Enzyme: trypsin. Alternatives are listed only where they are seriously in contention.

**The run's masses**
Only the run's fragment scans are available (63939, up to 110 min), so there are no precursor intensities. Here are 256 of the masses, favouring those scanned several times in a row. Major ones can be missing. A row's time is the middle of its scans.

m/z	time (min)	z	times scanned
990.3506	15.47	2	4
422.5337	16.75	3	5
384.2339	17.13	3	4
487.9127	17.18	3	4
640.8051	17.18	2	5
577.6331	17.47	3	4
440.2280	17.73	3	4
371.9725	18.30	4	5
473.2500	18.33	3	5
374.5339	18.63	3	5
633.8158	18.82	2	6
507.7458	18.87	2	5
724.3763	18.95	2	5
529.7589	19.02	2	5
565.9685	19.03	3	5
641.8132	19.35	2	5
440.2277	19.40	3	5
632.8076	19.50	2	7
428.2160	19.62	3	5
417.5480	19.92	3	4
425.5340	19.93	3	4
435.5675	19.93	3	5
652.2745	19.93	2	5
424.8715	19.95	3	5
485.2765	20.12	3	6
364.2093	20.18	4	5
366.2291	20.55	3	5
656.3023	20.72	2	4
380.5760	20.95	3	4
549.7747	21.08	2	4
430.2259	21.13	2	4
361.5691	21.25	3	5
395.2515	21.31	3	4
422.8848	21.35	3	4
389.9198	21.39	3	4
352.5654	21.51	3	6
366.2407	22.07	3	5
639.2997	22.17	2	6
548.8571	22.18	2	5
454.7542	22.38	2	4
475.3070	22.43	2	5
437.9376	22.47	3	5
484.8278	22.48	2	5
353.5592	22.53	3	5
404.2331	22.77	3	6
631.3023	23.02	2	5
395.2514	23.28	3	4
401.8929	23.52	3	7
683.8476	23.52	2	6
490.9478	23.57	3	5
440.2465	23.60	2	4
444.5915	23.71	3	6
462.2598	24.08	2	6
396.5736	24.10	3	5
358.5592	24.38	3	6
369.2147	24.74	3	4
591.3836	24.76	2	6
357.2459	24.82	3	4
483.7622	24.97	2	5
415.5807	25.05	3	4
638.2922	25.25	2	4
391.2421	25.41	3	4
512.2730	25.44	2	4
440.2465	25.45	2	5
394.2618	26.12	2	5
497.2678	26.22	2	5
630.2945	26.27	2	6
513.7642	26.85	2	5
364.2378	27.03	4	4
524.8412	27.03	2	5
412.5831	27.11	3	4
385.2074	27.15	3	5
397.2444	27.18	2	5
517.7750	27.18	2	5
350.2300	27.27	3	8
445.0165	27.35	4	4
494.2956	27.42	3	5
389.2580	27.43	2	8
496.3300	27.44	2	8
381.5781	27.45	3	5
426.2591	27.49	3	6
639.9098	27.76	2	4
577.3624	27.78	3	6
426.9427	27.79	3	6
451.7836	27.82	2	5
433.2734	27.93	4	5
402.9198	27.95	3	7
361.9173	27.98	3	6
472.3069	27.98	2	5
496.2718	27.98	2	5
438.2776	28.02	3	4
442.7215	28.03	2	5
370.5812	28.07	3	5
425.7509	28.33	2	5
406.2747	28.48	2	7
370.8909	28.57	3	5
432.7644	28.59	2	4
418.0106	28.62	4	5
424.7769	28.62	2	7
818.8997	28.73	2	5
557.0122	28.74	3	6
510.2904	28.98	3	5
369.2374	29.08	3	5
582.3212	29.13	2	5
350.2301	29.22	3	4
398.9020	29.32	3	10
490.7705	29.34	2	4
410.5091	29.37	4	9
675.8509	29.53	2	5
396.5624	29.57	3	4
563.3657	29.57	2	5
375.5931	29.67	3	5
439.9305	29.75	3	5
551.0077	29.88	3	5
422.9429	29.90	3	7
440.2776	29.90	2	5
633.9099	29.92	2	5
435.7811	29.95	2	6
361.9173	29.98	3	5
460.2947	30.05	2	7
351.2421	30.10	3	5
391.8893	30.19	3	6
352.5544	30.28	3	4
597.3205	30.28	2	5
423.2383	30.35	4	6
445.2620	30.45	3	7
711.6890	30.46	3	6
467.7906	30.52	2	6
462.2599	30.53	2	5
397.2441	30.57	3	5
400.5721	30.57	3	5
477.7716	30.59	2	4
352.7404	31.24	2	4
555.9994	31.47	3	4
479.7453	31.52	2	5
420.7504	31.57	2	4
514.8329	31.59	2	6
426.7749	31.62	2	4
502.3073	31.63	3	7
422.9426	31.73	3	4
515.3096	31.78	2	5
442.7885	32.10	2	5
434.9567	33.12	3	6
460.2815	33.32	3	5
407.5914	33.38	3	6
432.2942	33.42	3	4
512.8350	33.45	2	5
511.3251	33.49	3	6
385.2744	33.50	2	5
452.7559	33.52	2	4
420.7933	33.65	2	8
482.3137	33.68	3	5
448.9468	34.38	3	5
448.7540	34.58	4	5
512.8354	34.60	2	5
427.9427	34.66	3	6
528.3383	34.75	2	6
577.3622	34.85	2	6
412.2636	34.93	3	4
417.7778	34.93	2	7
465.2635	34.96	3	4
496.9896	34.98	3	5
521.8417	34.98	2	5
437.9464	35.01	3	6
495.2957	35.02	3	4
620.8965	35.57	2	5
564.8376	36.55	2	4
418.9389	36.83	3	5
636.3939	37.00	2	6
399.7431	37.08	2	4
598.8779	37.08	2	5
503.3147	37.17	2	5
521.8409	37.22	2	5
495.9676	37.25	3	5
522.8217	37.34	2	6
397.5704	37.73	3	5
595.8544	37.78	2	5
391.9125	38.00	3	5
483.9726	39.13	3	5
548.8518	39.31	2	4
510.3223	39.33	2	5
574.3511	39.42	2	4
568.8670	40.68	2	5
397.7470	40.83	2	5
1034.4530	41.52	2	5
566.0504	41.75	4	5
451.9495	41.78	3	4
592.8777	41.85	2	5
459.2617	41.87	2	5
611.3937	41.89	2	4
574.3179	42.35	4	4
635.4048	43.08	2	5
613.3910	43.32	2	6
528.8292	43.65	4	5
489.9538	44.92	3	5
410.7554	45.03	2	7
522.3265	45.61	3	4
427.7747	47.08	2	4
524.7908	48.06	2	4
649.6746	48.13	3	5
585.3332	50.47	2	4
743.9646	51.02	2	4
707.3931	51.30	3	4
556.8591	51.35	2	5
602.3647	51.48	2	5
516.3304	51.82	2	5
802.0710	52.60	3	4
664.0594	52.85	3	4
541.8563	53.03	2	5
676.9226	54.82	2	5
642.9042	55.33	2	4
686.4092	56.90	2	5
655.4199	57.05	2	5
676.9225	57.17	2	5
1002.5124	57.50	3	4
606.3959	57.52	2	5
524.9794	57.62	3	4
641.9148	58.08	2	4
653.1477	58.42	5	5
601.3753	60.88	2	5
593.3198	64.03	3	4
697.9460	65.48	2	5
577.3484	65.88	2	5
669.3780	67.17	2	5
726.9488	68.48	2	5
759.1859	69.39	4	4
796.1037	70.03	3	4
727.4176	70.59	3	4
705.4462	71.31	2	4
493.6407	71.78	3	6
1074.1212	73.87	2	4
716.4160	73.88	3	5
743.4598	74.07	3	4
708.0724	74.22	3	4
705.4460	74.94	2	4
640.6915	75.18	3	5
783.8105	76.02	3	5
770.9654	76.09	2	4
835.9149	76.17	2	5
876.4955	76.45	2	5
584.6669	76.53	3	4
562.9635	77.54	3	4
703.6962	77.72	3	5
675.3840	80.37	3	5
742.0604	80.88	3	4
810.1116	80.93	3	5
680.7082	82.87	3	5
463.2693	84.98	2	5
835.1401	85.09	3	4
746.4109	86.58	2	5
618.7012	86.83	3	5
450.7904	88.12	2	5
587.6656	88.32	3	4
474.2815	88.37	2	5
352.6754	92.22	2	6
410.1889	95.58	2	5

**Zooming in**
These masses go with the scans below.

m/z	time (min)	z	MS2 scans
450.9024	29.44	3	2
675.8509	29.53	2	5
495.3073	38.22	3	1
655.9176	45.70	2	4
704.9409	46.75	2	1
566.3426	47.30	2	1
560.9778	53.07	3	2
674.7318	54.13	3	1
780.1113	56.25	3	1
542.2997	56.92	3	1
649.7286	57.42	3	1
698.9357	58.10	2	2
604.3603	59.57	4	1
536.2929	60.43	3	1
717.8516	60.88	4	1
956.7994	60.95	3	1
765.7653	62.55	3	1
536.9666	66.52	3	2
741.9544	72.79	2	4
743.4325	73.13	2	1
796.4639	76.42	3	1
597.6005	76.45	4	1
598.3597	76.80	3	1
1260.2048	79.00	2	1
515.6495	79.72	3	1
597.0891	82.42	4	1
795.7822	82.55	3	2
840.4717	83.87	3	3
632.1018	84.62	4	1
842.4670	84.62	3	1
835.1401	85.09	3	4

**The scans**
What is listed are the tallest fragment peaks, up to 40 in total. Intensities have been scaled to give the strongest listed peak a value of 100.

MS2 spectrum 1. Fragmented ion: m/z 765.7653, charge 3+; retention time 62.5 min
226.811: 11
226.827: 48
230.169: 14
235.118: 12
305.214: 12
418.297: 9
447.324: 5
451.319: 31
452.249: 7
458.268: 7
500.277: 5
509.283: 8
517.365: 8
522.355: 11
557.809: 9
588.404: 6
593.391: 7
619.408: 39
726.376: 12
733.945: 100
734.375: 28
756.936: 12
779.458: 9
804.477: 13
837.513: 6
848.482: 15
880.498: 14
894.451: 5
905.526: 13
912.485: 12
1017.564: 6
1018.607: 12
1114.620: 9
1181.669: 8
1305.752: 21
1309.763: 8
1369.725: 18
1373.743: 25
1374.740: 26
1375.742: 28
Ion assignments: 305.21 = intact tag; 418.30 = b(1); 451.32 = y(1); 500.28 = y(7)-H2O 2+; 509.28 = y(7) 2+; 517.37 = b(2); 522.36 = y(2); 557.81 = y(8) 2+; 588.40 = b(3); 593.39 = y(3); 779.46 = y(5); 804.48 = b(5); 880.50 = y(6); 905.53 = b(6); 1017.56 = y(7); 1018.61 = b(7); 1114.62 = y(8); 1181.67 = b(8); 1373.74 = y(10)-NH3; 1374.74 = y(10)-NH3 isotope; 1375.74 = y(10)-NH3 2nd isotope
Sequence: [TMTpro]-LVATDTIYPHTGQ[Deamidated]AAK[TMTpro]
Conf.: 98%

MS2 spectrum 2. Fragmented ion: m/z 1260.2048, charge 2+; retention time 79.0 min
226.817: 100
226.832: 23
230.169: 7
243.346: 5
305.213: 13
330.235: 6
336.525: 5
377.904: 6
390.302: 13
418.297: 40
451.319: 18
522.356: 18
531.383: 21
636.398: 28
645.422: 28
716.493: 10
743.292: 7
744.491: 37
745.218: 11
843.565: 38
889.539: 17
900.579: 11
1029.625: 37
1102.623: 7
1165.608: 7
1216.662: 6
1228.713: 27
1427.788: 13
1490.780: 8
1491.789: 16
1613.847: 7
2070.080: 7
Ion assignments: 305.21 = intact tag; 390.30 = a(1); 418.30 = b(1); 451.32 = y(1); 522.36 = y(2); 531.38 = b(2); 636.40 = y(3); 645.42 = b(3); 716.49 = a(4); 744.49 = b(4); 843.57 = b(5); 889.54 = y(6); 900.58 = b(6); 1029.63 = b(7); 1165.61 = y(8); 1490.78 = y(11); 1613.85 = b(12)-NH3
Sequence: [TMTpro]-IINVVGEPIDEM[Oxidation]GPVNAK[TMTpro]
Conf.: 99%

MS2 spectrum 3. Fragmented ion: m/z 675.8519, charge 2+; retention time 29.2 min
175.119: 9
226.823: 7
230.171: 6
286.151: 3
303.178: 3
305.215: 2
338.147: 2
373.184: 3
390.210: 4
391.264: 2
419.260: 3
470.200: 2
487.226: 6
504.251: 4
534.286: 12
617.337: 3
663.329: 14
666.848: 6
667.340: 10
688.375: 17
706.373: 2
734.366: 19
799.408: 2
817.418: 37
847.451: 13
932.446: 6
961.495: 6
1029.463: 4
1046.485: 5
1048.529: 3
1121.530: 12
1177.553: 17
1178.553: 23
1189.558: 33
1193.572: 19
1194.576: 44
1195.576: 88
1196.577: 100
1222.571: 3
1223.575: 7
Ion assignments: 175.12 = y(1); 286.15 = y(2)-NH3; 303.18 = y(2); 305.22 = intact tag; 373.18 = y(3)-NH3; 390.21 = y(3); 391.26 = a(1); 419.26 = b(1); 487.23 = y(4)-NH3; 504.25 = y(4); 534.29 = b(2); 617.34 = y(5); 663.33 = b(3); 666.85 = precursor-H2O 2+; 667.34 = precursor-NH3 2+; 688.38 = y(6); 706.37 = a(4); 734.37 = b(4); 799.41 = y(7)-H2O; 817.42 = y(7); 847.45 = b(5); 932.45 = y(8); 961.50 = b(6); 1048.53 = b(7)
Sequence: [TMTpro]-NDEALNSQR
Conf.: 99%

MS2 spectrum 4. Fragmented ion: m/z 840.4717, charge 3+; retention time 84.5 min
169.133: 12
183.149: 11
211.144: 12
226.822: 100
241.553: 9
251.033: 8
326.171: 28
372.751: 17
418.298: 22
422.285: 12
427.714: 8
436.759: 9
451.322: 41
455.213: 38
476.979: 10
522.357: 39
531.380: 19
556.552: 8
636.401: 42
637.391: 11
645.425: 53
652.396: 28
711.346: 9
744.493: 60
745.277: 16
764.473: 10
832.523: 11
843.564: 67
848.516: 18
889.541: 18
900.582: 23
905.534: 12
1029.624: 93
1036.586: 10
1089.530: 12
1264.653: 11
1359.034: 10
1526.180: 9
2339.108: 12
The same neutral mass as scan 2, at another charge, but 6 min later. Shared peaks include scan 2's b(4), b(5), b(6), b(7), y(1), y(2), y(3) and y(6).
Ion assignments: 183.15 = internal PI-CO; 211.14 = internal PI; 326.17 = internal PID; 418.30 = b(1); 436.76 = y(6)-NH3 2+; 451.32 = y(1); 455.21 = internal EPID; 522.36 = y(2); 531.38 = b(2); 636.40 = y(3); 645.43 = b(3); 744.49 = b(4); 832.52 = y(5); 843.56 = b(5); 889.54 = y(6); 900.58 = b(6); 1029.62 = b(7); 1036.59 = y(7)
Sequence: [TMTpro]-IINVVGEPIDEM[Oxidation]GPVNAK[TMTpro]
Conf.: 99%

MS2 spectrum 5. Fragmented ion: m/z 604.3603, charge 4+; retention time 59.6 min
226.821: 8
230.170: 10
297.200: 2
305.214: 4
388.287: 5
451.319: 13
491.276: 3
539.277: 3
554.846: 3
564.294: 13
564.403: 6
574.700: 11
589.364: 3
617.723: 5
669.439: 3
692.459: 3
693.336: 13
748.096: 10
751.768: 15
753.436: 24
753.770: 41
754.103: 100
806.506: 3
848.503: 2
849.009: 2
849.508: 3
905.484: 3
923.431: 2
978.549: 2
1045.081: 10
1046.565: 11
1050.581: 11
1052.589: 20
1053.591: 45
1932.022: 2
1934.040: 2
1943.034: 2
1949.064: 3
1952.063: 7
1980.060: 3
Ion assignments: 305.21 = intact tag; 451.32 = y(1); 539.28 = b(7) 2+; 564.29 = b(3); 564.40 = y(2); 574.70 = y(10) 3+; 669.44 = y(7) 2+; 692.46 = y(4); 693.34 = b(4); 806.51 = y(5)
Sequence: [TMTpro]-GSDELRDK[TMTpro]VNGALK[TMTpro]
Conf.: 99%

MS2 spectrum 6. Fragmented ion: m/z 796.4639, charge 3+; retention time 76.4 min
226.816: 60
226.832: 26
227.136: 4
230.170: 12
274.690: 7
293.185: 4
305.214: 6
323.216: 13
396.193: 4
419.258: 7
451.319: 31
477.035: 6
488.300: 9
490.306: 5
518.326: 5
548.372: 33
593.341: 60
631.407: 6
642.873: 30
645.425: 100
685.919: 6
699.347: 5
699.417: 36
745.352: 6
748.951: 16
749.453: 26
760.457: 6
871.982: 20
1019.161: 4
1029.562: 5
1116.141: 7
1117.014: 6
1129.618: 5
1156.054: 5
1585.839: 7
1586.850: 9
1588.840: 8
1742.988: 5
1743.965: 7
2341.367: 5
Ion assignments: 274.69 = y(2) 2+; 305.21 = intact tag; 323.22 = y(3) 2+; 451.32 = y(1); 548.37 = y(2); 593.34 = b(5) 2+; 642.87 = b(6) 2+; 645.43 = y(3); 699.42 = b(7) 2+; 748.95 = b(8) 2+; 749.45 = b(8) 2+ isotope; 760.46 = y(4); 871.98 = b(10) 2+
Sequence: [TMTpro]-GEK[TMTpro]FDVIVMDPPK[TMTpro]
Conf.: 99%

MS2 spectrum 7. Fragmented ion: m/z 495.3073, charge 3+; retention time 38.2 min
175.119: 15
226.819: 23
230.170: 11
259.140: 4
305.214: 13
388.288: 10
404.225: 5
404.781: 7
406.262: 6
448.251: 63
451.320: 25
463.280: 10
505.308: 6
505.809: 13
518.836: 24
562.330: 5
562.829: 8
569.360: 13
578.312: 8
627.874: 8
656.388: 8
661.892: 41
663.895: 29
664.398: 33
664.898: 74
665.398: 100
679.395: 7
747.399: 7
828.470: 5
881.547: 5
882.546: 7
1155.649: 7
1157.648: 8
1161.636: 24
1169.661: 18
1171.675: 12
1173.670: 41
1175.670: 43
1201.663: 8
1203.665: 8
Ion assignments: 175.12 = y(1); 259.14 = y(2)-NH3; 305.21 = intact tag; 404.78 = b(2) 2+; 448.25 = y(4); 518.84 = b(4) 2+; 569.36 = b(5) 2+; 747.40 = y(7)
Sequence: [TMTpro]-K[TMTpro]AIDTATR
Conf.: 99%

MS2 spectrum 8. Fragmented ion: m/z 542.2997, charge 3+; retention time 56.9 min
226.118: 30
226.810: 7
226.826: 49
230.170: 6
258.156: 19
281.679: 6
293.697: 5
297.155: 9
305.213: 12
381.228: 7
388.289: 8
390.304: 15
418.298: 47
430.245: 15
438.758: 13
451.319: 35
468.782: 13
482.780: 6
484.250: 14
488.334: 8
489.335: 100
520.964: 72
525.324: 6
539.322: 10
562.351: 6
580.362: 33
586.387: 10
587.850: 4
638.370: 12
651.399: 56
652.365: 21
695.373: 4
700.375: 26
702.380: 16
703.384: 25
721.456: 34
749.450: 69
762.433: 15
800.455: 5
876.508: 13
Ion assignments: 258.16 = y(2)-CH4SO; 305.21 = intact tag; 390.30 = a(1); 418.30 = b(1); 482.78 = b(5) 2+; 484.25 = y(4)-CH4SO; 520.96 = precursor-CH4SO 3+; 539.32 = b(6) 2+; 587.85 = b(7) 2+; 652.37 = b(8) 2+; 800.46 = b(4)-NH3
Sequence: [TMTpro]-LRENFLPEM[Oxidation]R
Conf.: 90%
Looks chimeric with: [TMTpro]-IAPYPQAEK[TMTpro], 3+, precursor 542.32. Ions: 451.32 = y(1); 489.34 = b(2); 580.36 = y(2); 586.39 = b(3); 651.40 = y(3); 749.45 = b(4); 876.51 = y(5)

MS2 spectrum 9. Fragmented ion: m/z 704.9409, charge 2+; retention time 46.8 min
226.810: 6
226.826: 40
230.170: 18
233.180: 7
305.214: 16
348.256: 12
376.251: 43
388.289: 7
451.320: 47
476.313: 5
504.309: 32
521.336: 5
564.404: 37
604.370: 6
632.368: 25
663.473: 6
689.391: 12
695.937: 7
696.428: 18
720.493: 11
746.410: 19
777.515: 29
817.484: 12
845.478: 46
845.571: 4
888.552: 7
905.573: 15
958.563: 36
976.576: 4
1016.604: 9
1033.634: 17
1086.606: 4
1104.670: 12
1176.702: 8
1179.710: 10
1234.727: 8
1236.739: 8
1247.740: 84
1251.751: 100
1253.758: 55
Ion assignments: 305.21 = intact tag; 348.26 = a(1); 376.25 = b(1); 451.32 = y(1); 476.31 = a(2); 504.31 = b(2); 564.40 = y(2); 604.37 = a(3); 632.37 = b(3); 663.47 = y(3); 689.39 = b(4); 695.94 = precursor-H2O 2+; 696.43 = precursor-NH3 2+; 720.49 = y(4); 746.41 = b(5); 777.52 = y(5); 817.48 = a(6); 845.48 = b(6); 888.55 = y(6)-NH3; 905.57 = y(6); 958.56 = b(7); 1016.60 = y(7)-NH3; 1033.63 = y(7)
Sequence: [TMTpro]-AQQGGVLK[TMTpro]
Conf.: 99%

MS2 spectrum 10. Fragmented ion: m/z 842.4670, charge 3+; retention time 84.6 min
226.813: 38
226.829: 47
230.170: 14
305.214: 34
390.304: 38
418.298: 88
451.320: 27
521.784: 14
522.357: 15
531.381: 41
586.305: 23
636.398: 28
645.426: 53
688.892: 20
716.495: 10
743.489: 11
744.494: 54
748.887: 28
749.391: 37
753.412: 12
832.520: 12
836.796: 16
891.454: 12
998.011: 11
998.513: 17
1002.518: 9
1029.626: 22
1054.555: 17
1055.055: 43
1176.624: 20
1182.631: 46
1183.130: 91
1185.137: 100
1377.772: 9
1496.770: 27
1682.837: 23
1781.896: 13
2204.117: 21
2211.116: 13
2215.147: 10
Relative to scan 2, the neutral mass is about 5.98 Da heavier. Shared peaks include scan 2's b(1), b(2), b(3), b(4), b(7), y(1), y(2) and y(3). Shifted by that mass: that scan's y(11) to 1496.77.
Ion assignments: 305.21 = intact tag; 390.30 = a(1); 418.30 = b(1); 451.32 = y(1); 522.36 = y(2); 531.38 = b(2); 586.31 = y(8) 2+; 636.40 = y(3); 645.43 = b(3); 716.50 = a(4); 744.49 = b(4); 748.89 = y(11) 2+; 749.39 = y(11) 2+ isotope; 832.52 = y(5); 836.80 = precursor-NH3 3+; 891.45 = y(14) 2+; 998.01 = y(16) 2+; 998.51 = y(16) 2+ isotope; 1029.63 = b(7); 1054.56 = y(17) 2+; 1496.77 = y(11); 1682.84 = y(13); 1781.90 = y(14)
Sequence: [TMTpro]-IINVVGEPIDEMGPVNAK[TMTpro] and a sodium ion in place of a proton (+21.982 Da), position not fixed by the fragments
Conf.: 90%

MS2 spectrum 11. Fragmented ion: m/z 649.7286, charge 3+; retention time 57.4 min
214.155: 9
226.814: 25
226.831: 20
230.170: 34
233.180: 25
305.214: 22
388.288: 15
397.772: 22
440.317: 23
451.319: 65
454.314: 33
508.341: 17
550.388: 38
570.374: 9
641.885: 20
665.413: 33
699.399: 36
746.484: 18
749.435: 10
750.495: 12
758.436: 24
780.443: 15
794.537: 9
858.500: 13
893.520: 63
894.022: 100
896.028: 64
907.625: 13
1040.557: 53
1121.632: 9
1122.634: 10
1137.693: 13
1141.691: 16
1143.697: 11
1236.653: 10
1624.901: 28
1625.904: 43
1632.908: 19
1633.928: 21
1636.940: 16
Ion assignments: 305.21 = intact tag; 397.77 = b(2) 2+; 451.32 = y(1); 454.31 = b(3) 2+; 550.39 = y(2); 641.89 = b(6) 2+; 665.41 = y(3); 699.40 = b(7) 2+; 780.44 = y(4); 794.54 = b(2); 907.63 = b(3); 1040.56 = y(6)
Sequence: [TMTpro]-GK[TMTpro]LPYDDVK[TMTpro]
Conf.: 99%

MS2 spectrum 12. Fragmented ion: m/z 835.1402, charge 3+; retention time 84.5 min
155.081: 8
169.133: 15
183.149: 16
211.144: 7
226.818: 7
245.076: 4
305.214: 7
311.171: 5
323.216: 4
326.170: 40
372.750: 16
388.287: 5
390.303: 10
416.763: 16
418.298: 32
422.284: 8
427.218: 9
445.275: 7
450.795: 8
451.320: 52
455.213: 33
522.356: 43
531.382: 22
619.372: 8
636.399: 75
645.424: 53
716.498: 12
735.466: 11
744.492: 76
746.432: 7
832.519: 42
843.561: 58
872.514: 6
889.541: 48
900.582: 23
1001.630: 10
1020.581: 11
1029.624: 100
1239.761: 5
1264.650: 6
Compared with scan 4, the neutral mass is about 15.99 Da lighter. Recurring here: scan 4's b(5), b(6), b(7), y(1), y(2), y(3), y(5) and y(6). Shifted by that mass: scan 4's y(7) to 1020.58.
Ion assignments: 155.08 = internal GP; 183.15 = internal PI-CO; 211.14 = internal PI; 245.08 = internal DE; 305.21 = intact tag; 311.17 = internal PVN; 326.17 = internal PID; 390.30 = a(1); 416.76 = y(5) 2+; 418.30 = b(1); 445.28 = y(6) 2+; 451.32 = y(1); 455.21 = internal EPID; 522.36 = y(2); 531.38 = b(2); 619.37 = y(3)-NH3; 636.40 = y(3); 645.42 = b(3); 716.50 = a(4); 735.47 = y(4); 744.49 = b(4); 832.52 = y(5); 843.56 = b(5); 872.51 = y(6)-NH3; 889.54 = y(6); 900.58 = b(6); 1001.63 = a(7); 1020.58 = y(7); 1029.62 = b(7); 1239.76 = b(9); 1264.65 = y(9)
Sequence: [TMTpro]-IINVVGEPIDEMGPVNAK[TMTpro]
Conf.: 99%

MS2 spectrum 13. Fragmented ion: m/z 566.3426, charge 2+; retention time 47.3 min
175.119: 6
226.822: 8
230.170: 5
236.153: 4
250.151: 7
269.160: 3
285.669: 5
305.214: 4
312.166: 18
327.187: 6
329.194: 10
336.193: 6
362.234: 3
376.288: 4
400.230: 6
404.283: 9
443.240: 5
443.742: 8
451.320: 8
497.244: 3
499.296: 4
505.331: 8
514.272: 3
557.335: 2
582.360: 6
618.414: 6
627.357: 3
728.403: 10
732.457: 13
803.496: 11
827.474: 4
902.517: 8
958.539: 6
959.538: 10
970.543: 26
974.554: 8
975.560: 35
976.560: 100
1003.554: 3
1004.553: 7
Ion assignments: 175.12 = y(1); 305.21 = intact tag; 312.17 = y(3)-NH3; 329.19 = y(3); 376.29 = a(1); 400.23 = y(4); 404.28 = b(1); 497.24 = y(5)-NH3; 505.33 = b(2); 514.27 = y(5); 557.34 = precursor-H2O 2+; 618.41 = b(3); 627.36 = y(6); 728.40 = y(7); 732.46 = b(4); 803.50 = b(5)
Sequence: [TMTpro]-VTLNAPGR
Conf.: 99%

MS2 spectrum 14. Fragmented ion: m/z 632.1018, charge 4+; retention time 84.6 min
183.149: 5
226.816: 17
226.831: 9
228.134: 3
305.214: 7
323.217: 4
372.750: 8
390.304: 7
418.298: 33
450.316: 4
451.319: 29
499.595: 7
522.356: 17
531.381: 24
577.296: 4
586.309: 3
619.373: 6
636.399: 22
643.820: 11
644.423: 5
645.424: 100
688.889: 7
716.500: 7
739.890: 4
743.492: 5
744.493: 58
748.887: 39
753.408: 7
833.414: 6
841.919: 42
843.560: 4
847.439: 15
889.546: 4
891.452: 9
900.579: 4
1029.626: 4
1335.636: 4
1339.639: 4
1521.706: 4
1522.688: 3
The same neutral mass as scan 10, in a different charge state and at about the same time. A modification may sit on another residue here, which would move the fragments between the two sites. The peaks in common include scan 10's b(3), b(4), b(7), y(1), y(2), y(3), y(11) 2+ and y(14) 2+.
Ion assignments: 228.13 = internal IN; 305.21 = intact tag; 390.30 = a(1); 418.30 = b(1); 451.32 = y(1); 522.36 = y(2); 531.38 = b(2); 619.37 = y(3)-NH3; 636.40 = y(3); 643.82 = y(9) 2+; 645.42 = b(3); 716.50 = a(4); 739.89 = y(11)-H2O 2+; 744.49 = b(4); 748.89 = y(11) 2+; 833.41 = y(13)-NH3 2+; 841.92 = y(13) 2+; 843.56 = b(5); 889.55 = y(6); 891.45 = y(14) 2+; 900.58 = b(6); 1029.63 = b(7)
Sequence: [TMTpro]-IINVVGEPIDEMGPVNAK[TMTpro] with a sodium ion in place of a proton (+21.982 Da); the site is not settled
Conf.: 90%

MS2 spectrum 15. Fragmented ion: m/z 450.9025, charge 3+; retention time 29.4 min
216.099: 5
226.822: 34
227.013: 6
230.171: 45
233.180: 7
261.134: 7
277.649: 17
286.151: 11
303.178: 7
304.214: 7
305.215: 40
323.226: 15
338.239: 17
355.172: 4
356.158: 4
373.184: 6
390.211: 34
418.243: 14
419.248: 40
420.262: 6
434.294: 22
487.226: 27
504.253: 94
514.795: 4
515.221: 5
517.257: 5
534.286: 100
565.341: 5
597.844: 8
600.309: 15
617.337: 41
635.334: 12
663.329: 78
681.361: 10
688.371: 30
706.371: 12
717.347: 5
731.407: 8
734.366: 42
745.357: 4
Same neutral mass as scan 3, at another charge and at about the same time. The peaks in common include that scan's b(2), b(3), b(4), y(2), y(3), y(4), y(5) and y(6).
Ion assignments: 216.10 = internal SQ; 286.15 = y(2)-NH3; 303.18 = y(2); 305.22 = intact tag; 373.18 = y(3)-NH3; 390.21 = y(3); 487.23 = y(4)-NH3; 504.25 = y(4); 517.26 = b(2)-NH3; 534.29 = b(2); 600.31 = y(5)-NH3; 617.34 = y(5); 635.33 = a(3); 663.33 = b(3); 688.37 = y(6); 706.37 = a(4); 734.37 = b(4)
Sequence: [TMTpro]-NDEALNSQR
Conf.: 99%

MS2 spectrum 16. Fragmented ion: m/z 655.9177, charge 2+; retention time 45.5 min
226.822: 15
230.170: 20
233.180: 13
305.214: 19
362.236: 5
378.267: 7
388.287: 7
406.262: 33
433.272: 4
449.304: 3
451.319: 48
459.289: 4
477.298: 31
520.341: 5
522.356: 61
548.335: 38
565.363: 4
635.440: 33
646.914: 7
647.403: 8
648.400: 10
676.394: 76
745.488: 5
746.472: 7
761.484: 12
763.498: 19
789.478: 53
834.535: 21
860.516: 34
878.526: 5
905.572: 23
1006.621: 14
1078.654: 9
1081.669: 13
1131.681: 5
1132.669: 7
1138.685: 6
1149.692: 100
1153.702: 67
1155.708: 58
Ion assignments: 305.21 = intact tag; 378.27 = a(1); 406.26 = b(1); 449.30 = a(2); 451.32 = y(1); 459.29 = b(2)-H2O; 477.30 = b(2); 520.34 = a(3); 522.36 = y(2); 548.34 = b(3); 635.44 = y(3); 646.91 = precursor-H2O 2+; 647.40 = precursor-NH3 2+; 648.40 = a(4); 676.39 = b(4); 745.49 = y(4)-H2O; 746.47 = y(4)-NH3; 761.48 = a(5); 763.50 = y(4); 789.48 = b(5); 834.54 = y(5); 860.52 = b(6); 905.57 = y(6)
Sequence: [TMTpro]-TAAQIAK[TMTpro]
Conf.: 95%

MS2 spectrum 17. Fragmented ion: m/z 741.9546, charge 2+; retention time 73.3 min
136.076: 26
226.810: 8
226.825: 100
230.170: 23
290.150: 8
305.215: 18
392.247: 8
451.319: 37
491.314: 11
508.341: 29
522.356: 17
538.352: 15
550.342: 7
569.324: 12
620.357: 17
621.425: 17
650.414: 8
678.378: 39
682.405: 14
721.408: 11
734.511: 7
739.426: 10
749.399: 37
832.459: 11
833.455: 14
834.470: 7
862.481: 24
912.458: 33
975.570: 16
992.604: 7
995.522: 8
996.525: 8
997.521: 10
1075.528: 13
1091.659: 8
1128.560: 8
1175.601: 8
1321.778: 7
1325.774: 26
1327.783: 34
Ion assignments: 305.22 = intact tag; 392.25 = b(1); 451.32 = y(1); 491.31 = b(2); 508.34 = y(2); 620.36 = b(3); 621.43 = y(3); 721.41 = a(4); 734.51 = y(4); 749.40 = b(4); 862.48 = b(5); 975.57 = b(6); 1091.66 = y(7)
Sequence: [TMTpro]-SVEEILGK[TMTpro]
Conf.: 99%
Looks chimeric with: [TMTpro]-MLEPGYMIDQGGSSK[TMTpro], 3+, precursor 741.05. Ions: 538.35 = y(2); 678.38 = b(3); 682.41 = y(4); 739.43 = y(5); 832.46 = b(5); 995.52 = b(6)

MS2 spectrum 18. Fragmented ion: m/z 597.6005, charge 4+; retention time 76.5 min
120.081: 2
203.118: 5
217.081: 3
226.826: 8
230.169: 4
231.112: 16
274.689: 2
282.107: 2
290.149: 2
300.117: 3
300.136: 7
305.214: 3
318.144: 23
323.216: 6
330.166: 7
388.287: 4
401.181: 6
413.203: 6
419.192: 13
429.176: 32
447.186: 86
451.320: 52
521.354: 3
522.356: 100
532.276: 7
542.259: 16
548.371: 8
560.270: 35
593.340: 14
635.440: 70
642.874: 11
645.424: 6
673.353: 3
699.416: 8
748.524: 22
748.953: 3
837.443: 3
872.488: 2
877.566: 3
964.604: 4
Same neutral mass as scan 6, in a different charge state and at about the same time. The peaks in common include scan 6's b(6) 2+, b(7) 2+, b(8) 2+, y(1), y(2), y(2) 2+, y(3) and y(3) 2+.
Ion assignments: 120.08 = imm(F); 274.69 = y(2) 2+; 305.21 = intact tag; 323.22 = y(3) 2+; 451.32 = y(1); 548.37 = y(2); 593.34 = b(5) 2+; 642.87 = b(6) 2+; 645.42 = y(3); 699.42 = b(7) 2+; 748.95 = b(8) 2+
Sequence: [TMTpro]-GEK[TMTpro]FDVIVMDPPK[TMTpro]
Conf.: 99%

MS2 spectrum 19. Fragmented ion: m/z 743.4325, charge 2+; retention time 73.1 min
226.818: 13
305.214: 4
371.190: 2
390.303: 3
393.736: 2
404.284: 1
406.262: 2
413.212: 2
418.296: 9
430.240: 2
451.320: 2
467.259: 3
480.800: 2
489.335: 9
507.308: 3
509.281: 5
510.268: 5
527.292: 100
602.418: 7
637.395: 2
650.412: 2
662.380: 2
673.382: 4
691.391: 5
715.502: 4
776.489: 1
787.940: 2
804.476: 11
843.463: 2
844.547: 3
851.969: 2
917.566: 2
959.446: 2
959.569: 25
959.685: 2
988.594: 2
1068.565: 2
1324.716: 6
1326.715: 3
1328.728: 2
Ion assignments: 305.21 = intact tag; 390.30 = a(1); 413.21 = y(4)-NH3; 418.30 = b(1); 430.24 = y(4); 489.34 = b(2); 509.28 = y(5)-H2O; 510.27 = y(5)-NH3; 527.29 = y(5); 602.42 = b(3); 715.50 = b(4); 844.55 = b(5); 959.57 = b(6); 1068.57 = y(10)
Sequence: [TMTpro]-LALLEDPPASR
Conf.: 99%

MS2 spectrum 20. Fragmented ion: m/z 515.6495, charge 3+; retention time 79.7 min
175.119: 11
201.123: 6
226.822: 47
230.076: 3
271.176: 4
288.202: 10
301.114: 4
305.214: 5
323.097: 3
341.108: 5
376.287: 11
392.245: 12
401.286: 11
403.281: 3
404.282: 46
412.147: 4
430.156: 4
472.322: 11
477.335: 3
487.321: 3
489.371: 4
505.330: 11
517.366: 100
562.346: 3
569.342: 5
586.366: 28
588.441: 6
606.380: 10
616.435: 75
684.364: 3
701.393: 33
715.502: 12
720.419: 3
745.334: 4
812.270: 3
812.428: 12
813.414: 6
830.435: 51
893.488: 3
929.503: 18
Ion assignments: 175.12 = y(1); 230.08 = internal DN; 271.18 = y(2)-NH3; 288.20 = y(2); 301.11 = internal DNA; 305.21 = intact tag; 376.29 = a(1); 401.29 = y(3); 404.28 = b(1); 430.16 = internal EDNA; 472.32 = y(4); 489.37 = a(2); 517.37 = b(2); 569.34 = y(5)-NH3; 586.37 = y(5); 588.44 = a(3); 616.44 = b(3); 684.36 = y(6)-NH3; 701.39 = y(6); 715.50 = b(4); 812.43 = y(7)-H2O; 813.41 = y(7)-NH3; 830.44 = y(7); 929.50 = y(8)
Sequence: [TMTpro]-VLVVEDNALLR
Conf.: 99%

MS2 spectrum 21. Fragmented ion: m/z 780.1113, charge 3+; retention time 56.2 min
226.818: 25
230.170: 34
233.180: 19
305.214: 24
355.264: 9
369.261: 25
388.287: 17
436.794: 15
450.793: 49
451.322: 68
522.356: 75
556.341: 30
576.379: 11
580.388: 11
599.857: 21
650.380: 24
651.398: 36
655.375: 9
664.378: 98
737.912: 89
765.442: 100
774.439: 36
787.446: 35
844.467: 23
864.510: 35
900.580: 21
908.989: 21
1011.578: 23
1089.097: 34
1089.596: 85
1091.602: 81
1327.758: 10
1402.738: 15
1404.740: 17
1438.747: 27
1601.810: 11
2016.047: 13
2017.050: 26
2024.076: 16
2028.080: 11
Ion assignments: 305.21 = intact tag; 369.26 = b(1) 2+; 450.79 = b(2) 2+; 451.32 = y(1); 522.36 = y(2); 556.34 = b(4) 2+; 599.86 = b(5) 2+; 651.40 = y(3); 655.38 = b(6)-H2O 2+; 664.38 = b(6) 2+; 737.91 = b(7) 2+; 765.44 = y(4); 774.44 = precursor-NH3 3+; 787.45 = b(8) 2+; 844.47 = b(9) 2+; 864.51 = y(5); 900.58 = b(2); 908.99 = b(10) 2+; 1011.58 = y(6); 1327.76 = b(6); 1438.75 = y(10); 1601.81 = y(11)
Sequence: [TMTpro]-K[TMTpro]YPNSEFVNEAK[TMTpro]
Conf.: 99%

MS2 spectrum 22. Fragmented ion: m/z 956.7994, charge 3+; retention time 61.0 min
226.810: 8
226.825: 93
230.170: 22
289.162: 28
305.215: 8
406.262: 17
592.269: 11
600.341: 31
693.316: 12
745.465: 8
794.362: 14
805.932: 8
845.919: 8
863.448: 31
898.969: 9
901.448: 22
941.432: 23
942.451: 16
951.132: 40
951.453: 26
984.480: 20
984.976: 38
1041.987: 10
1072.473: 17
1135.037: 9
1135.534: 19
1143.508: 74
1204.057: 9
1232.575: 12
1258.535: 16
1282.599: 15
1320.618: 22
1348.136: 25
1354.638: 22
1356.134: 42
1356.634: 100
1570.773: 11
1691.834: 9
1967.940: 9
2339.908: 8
Ion assignments: 289.16 = y(2); 305.22 = intact tag; 406.26 = b(1); 592.27 = y(5); 600.34 = b(3); 693.32 = y(6); 794.36 = y(7); 805.93 = b(8) 2+; 845.92 = y(12) 2+; 863.45 = b(9) 2+; 898.97 = b(10) 2+; 901.45 = b(5); 941.43 = y(8); 951.13 = precursor-NH3 3+; 984.48 = y(14) 2+; 984.98 = y(14) 2+ isotope; 1041.99 = y(15) 2+; 1072.47 = y(9); 1135.04 = y(16) 2+; 1135.53 = y(16) 2+ isotope; 1143.51 = y(10); 1258.54 = y(11); 1967.94 = y(14)
Sequence: [TMTpro]-TGHWDNYK[TMTpro]DAMFTTSSENR
Conf.: 99%

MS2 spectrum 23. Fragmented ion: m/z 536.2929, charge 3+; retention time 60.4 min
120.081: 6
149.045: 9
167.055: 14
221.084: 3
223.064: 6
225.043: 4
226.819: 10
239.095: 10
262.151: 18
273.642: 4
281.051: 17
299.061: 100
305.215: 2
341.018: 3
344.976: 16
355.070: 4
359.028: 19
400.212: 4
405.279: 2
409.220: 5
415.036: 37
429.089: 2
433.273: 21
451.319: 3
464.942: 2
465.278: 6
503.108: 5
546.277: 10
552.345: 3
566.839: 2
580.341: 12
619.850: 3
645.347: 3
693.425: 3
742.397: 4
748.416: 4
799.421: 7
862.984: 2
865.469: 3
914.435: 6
Ion assignments: 120.08 = imm(F); 273.64 = y(4) 2+; 305.22 = intact tag; 400.21 = y(7) 2+; 405.28 = a(1); 409.22 = y(3); 433.27 = b(1); 546.28 = y(4); 552.35 = a(2); 580.34 = b(2); 645.35 = y(5); 693.43 = b(3); 742.40 = y(6); 799.42 = y(7); 865.47 = b(5)
Sequence: [TMTpro]-QFLN[Deamidated]GPVHSFR
Conf.: 99%

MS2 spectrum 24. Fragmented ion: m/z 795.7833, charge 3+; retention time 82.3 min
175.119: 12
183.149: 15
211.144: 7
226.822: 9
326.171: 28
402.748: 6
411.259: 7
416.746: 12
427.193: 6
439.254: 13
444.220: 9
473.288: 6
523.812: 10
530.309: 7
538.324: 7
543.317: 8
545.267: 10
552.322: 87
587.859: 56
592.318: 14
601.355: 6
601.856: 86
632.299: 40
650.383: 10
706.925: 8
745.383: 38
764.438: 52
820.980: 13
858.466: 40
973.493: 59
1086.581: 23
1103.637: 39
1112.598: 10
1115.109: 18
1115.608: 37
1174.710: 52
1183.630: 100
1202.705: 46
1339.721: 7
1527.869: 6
Ion assignments: 175.12 = y(1); 183.15 = internal PI-CO; 211.14 = internal PI; 326.17 = internal PID; 416.75 = b(4) 2+; 427.19 = y(4)-NH3; 439.25 = internal PIDI; 444.22 = y(4); 473.29 = b(5) 2+; 523.81 = b(6) 2+; 543.32 = b(7)-H2O 2+; 545.27 = y(5); 552.32 = b(7) 2+; 592.32 = y(11) 2+; 601.86 = b(8) 2+; 632.30 = y(6); 650.38 = b(9) 2+; 706.93 = b(10) 2+; 745.38 = y(7); 764.44 = b(11) 2+; 820.98 = b(12) 2+; 858.47 = y(8); 973.49 = y(9); 1086.58 = y(10); 1103.64 = b(7); 1174.71 = a(8); 1183.63 = y(11); 1202.71 = b(8); 1339.72 = y(13); 1527.87 = b(11)
Sequence: [TMTpro]-RIEELTGVPIDIISTGPDR
Conf.: 99%

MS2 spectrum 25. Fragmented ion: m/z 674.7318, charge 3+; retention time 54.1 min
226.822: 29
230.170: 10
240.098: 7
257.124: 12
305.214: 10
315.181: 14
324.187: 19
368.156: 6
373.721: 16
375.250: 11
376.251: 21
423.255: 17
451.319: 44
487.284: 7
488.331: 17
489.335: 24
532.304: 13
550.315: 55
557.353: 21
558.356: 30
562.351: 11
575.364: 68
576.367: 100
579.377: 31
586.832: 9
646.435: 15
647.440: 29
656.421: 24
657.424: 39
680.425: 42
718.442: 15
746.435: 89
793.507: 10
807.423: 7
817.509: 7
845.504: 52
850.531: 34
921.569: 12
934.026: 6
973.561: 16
Ion assignments: 257.12 = internal QQ; 305.21 = intact tag; 451.32 = y(1); 532.30 = b(3)-H2O; 550.32 = b(3); 562.35 = y(2)-NH3; 579.38 = y(2); 680.43 = y(3); 718.44 = a(5); 746.44 = b(5); 793.51 = y(4); 817.51 = a(6); 845.50 = b(6); 850.53 = y(5); 921.57 = y(6); 973.56 = b(7)
Sequence: [TMTpro]-SGTPVVQQAGLTQK[TMTpro]
Conf.: 99%

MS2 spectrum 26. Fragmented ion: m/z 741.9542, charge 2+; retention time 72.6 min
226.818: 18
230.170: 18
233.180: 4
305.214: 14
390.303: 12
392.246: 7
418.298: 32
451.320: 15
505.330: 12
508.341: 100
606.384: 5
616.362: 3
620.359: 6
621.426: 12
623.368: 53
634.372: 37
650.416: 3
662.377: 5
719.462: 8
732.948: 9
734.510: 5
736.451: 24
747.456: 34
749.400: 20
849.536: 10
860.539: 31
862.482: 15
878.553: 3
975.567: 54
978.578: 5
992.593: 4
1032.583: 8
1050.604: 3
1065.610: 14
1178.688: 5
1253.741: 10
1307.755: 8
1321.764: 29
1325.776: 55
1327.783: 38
The same precursor as scan 17. Recurring here: that scan's b(3), b(4), b(5), b(6), y(1), y(2), y(3) and y(4).
Ion assignments: 305.21 = intact tag; 392.25 = b(1); 451.32 = y(1); 508.34 = y(2); 620.36 = b(3); 621.43 = y(3); 732.95 = precursor-H2O 2+; 734.51 = y(4); 749.40 = b(4); 862.48 = b(5); 975.57 = b(6); 992.59 = y(6); 1032.58 = b(7)
Sequence: [TMTpro]-SVEEILGK[TMTpro]
Conf.: 99%

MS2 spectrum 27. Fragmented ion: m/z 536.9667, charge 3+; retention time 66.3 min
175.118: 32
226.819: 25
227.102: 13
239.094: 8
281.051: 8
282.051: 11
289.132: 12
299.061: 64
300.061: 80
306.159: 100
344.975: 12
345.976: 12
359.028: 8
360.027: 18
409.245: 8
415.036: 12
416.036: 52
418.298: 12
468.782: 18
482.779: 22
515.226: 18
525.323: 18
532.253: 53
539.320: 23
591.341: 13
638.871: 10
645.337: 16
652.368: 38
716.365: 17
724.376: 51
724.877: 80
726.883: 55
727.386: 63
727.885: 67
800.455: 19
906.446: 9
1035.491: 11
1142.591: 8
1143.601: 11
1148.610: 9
Against scan 8, the neutral mass is about 16.00 Da lighter. Recurring here: scan 8's b(1), b(5) 2+, b(6) 2+ and b(8) 2+.
Ion assignments: 175.12 = y(1); 289.13 = y(2)-NH3; 306.16 = y(2); 409.25 = b(4) 2+; 418.30 = b(1); 482.78 = b(5) 2+; 515.23 = y(4)-NH3; 532.25 = y(4); 539.32 = b(6) 2+; 645.34 = y(5); 652.37 = b(8) 2+; 800.46 = b(4)-NH3; 906.45 = y(7); 1035.49 = y(8)
Sequence: [TMTpro]-LRENFLPEMR
Conf.: 99%

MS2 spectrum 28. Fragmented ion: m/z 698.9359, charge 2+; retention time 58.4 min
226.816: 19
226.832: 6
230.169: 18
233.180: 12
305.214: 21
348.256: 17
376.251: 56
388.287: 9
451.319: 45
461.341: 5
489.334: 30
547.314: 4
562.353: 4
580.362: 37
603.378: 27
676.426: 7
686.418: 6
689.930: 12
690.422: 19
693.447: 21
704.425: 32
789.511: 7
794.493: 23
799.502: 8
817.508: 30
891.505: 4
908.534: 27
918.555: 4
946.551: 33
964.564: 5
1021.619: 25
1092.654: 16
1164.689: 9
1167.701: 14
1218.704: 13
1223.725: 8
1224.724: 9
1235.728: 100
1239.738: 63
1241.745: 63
Ion assignments: 305.21 = intact tag; 348.26 = a(1); 376.25 = b(1); 451.32 = y(1); 461.34 = a(2); 489.33 = b(2); 562.35 = y(2)-H2O; 580.36 = y(2); 603.38 = b(3); 676.43 = a(4); 686.42 = b(4)-H2O; 689.93 = precursor-H2O 2+; 690.42 = precursor-NH3 2+; 693.45 = y(3); 704.43 = b(4); 789.51 = a(5); 794.49 = y(4); 799.50 = b(5)-H2O; 817.51 = b(5); 891.51 = y(5)-NH3; 908.53 = y(5); 918.56 = a(6); 946.55 = b(6); 1021.62 = y(6)
Sequence: [TMTpro]-ALNTLEK[TMTpro]
Conf.: 99%

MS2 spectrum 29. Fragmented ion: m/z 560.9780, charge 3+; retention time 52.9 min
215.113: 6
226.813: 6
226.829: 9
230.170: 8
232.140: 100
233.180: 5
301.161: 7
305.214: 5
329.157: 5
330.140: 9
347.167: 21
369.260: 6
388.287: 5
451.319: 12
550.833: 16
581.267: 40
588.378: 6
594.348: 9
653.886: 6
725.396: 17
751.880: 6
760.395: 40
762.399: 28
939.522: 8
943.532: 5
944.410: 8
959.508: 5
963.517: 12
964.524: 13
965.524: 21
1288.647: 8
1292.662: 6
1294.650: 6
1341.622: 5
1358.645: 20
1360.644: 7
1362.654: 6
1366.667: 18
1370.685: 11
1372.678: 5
Ion assignments: 215.11 = y(2)-NH3; 232.14 = y(2); 305.21 = intact tag; 329.16 = y(3)-H2O; 330.14 = y(3)-NH3; 347.17 = y(3); 369.26 = b(1) 2+; 550.83 = b(4) 2+; 581.27 = y(5); 594.35 = b(5) 2+; 725.40 = b(7) 2+; 944.41 = y(8)
Sequence: [TMTpro]-K[TMTpro]TFDSFN[Deamidated]GR
Conf.: 99%

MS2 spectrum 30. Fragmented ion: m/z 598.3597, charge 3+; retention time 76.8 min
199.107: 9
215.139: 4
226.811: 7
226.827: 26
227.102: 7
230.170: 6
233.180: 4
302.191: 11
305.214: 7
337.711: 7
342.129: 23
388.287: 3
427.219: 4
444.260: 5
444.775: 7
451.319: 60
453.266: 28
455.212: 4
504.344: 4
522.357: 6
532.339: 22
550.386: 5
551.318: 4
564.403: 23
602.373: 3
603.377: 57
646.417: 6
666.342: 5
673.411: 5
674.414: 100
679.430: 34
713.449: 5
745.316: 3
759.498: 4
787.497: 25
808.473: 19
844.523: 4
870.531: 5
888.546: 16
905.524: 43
Ion assignments: 199.11 = internal TP; 215.14 = internal LT; 227.10 = internal PE; 305.21 = intact tag; 342.13 = internal PED; 444.26 = y(5)-H2O 2+; 451.32 = y(1); 453.27 = y(5) 2+; 455.21 = internal PEDL; 504.34 = a(3); 532.34 = b(3); 564.40 = y(2); 603.38 = b(4); 646.42 = a(5); 674.41 = b(5); 679.43 = y(3); 759.50 = a(6); 787.50 = b(6); 808.47 = y(4); 870.53 = b(7)-H2O; 888.55 = b(7); 905.52 = y(5)
Sequence: [TMTpro]-GGLAALTPEDLK[TMTpro]
Conf.: 99%

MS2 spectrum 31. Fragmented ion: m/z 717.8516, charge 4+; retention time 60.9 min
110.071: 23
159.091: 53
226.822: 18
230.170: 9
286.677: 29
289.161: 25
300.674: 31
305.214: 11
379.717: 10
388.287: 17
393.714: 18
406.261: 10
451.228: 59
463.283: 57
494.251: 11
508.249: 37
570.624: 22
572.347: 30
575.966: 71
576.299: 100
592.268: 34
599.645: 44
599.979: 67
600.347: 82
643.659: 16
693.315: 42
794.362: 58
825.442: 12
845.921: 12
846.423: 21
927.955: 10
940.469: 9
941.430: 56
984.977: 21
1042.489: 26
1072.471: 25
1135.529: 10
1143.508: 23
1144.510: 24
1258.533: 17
Same neutral mass as scan 22, in a different charge state and at about the same time. Recurring here: that scan's y(5), y(6), y(7), y(8), y(9), y(10), y(11) and y(12) 2+.
Ion assignments: 110.07 = imm(H); 159.09 = imm(W); 289.16 = y(2); 300.67 = b(3) 2+; 305.21 = intact tag; 393.71 = b(4) 2+; 406.26 = b(1); 451.23 = b(5) 2+; 463.28 = b(2); 508.25 = b(6) 2+; 572.35 = a(3); 575.97 = b(9) 3+; 576.30 = b(9) 3+ isotope; 592.27 = y(5); 599.65 = b(10) 3+; 599.98 = b(10) 3+ isotope; 600.35 = b(3); 693.32 = y(6); 794.36 = y(7); 825.44 = internal DNYK[TMTpro]; 845.92 = y(12) 2+; 846.42 = y(12) 2+ isotope; 941.43 = y(8); 1072.47 = y(9); 1143.51 = y(10); 1144.51 = y(10) isotope; 1258.53 = y(11)
Sequence: [TMTpro]-TGHWDNYK[TMTpro]DAMFTTSSENR
Conf.: 99%

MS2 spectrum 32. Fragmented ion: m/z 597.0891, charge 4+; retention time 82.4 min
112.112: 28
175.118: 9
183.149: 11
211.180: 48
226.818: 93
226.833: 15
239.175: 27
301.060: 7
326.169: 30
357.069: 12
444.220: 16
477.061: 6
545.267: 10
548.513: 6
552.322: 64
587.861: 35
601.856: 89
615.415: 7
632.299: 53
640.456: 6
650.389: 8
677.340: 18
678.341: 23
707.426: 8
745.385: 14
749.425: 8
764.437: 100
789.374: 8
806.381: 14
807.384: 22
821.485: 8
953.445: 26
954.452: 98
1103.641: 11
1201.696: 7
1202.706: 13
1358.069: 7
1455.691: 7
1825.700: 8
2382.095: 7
The same neutral mass as scan 24, at another charge and at about the same time. Shared peaks include scan 24's b(8) 2+, b(9) 2+, b(11) 2+, y(1), y(4), y(5), y(6) and y(7).
Ion assignments: 175.12 = y(1); 326.17 = internal PID; 444.22 = y(4); 545.27 = y(5); 552.32 = b(7) 2+; 601.86 = b(8) 2+; 632.30 = y(6); 650.39 = b(9) 2+; 745.39 = y(7); 764.44 = b(11) 2+; 1103.64 = b(7); 1202.71 = b(8)
Sequence: [TMTpro]-RIEELTGVPIDIISTGPDR
Conf.: 99%

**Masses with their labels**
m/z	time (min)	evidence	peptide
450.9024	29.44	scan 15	[TMTpro]-NDEALNSQR
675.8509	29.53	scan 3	[TMTpro]-NDEALNSQR
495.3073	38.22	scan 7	[TMTpro]-K[TMTpro]AIDTATR
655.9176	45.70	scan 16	[TMTpro]-TAAQIAK[TMTpro]
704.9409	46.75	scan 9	[TMTpro]-AQQGGVLK[TMTpro]
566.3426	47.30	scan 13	[TMTpro]-VTLNAPGR
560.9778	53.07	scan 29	[TMTpro]-K[TMTpro]TFDSFN[Deamidated]GR
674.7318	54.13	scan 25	[TMTpro]-SGTPVVQQAGLTQK[TMTpro]
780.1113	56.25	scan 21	[TMTpro]-K[TMTpro]YPNSEFVNEAK[TMTpro]
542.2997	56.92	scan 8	[TMTpro]-LRENFLPEM[Oxidation]R
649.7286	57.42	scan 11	[TMTpro]-GK[TMTpro]LPYDDVK[TMTpro]
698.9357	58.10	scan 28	[TMTpro]-ALNTLEK[TMTpro]
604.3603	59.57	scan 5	[TMTpro]-GSDELRDK[TMTpro]VNGALK[TMTpro]
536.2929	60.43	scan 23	[TMTpro]-QFLN[Deamidated]GPVHSFR
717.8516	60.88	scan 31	[TMTpro]-TGHWDNYK[TMTpro]DAMFTTSSENR
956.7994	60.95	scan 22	[TMTpro]-TGHWDNYK[TMTpro]DAMFTTSSENR
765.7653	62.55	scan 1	[TMTpro]-LVATDTIYPHTGQ[Deamidated]AAK[TMTpro]
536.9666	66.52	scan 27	[TMTpro]-LRENFLPEMR
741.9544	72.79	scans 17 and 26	[TMTpro]-SVEEILGK[TMTpro]
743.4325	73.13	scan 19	[TMTpro]-LALLEDPPASR
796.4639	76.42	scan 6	[TMTpro]-GEK[TMTpro]FDVIVMDPPK[TMTpro]
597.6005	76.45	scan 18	[TMTpro]-GEK[TMTpro]FDVIVMDPPK[TMTpro]
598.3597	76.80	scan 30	[TMTpro]-GGLAALTPEDLK[TMTpro]
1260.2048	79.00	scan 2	[TMTpro]-IINVVGEPIDEM[Oxidation]GPVNAK[TMTpro]
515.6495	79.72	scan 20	[TMTpro]-VLVVEDNALLR
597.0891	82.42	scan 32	[TMTpro]-RIEELTGVPIDIISTGPDR
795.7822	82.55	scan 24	[TMTpro]-RIEELTGVPIDIISTGPDR
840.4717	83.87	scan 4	[TMTpro]-IINVVGEPIDEM[Oxidation]GPVNAK[TMTpro]
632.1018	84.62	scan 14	[TMTpro]-IINVVGEPIDEMGPVNAK[TMTpro] and a sodium ion in place of a proton (+21.982 Da), position not fixed by the fragments
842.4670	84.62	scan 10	[TMTpro]-IINVVGEPIDEMGPVNAK[TMTpro] with a sodium ion in place of a proton (+21.982 Da); the site is not settled
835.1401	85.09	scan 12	[TMTpro]-IINVVGEPIDEMGPVNAK[TMTpro]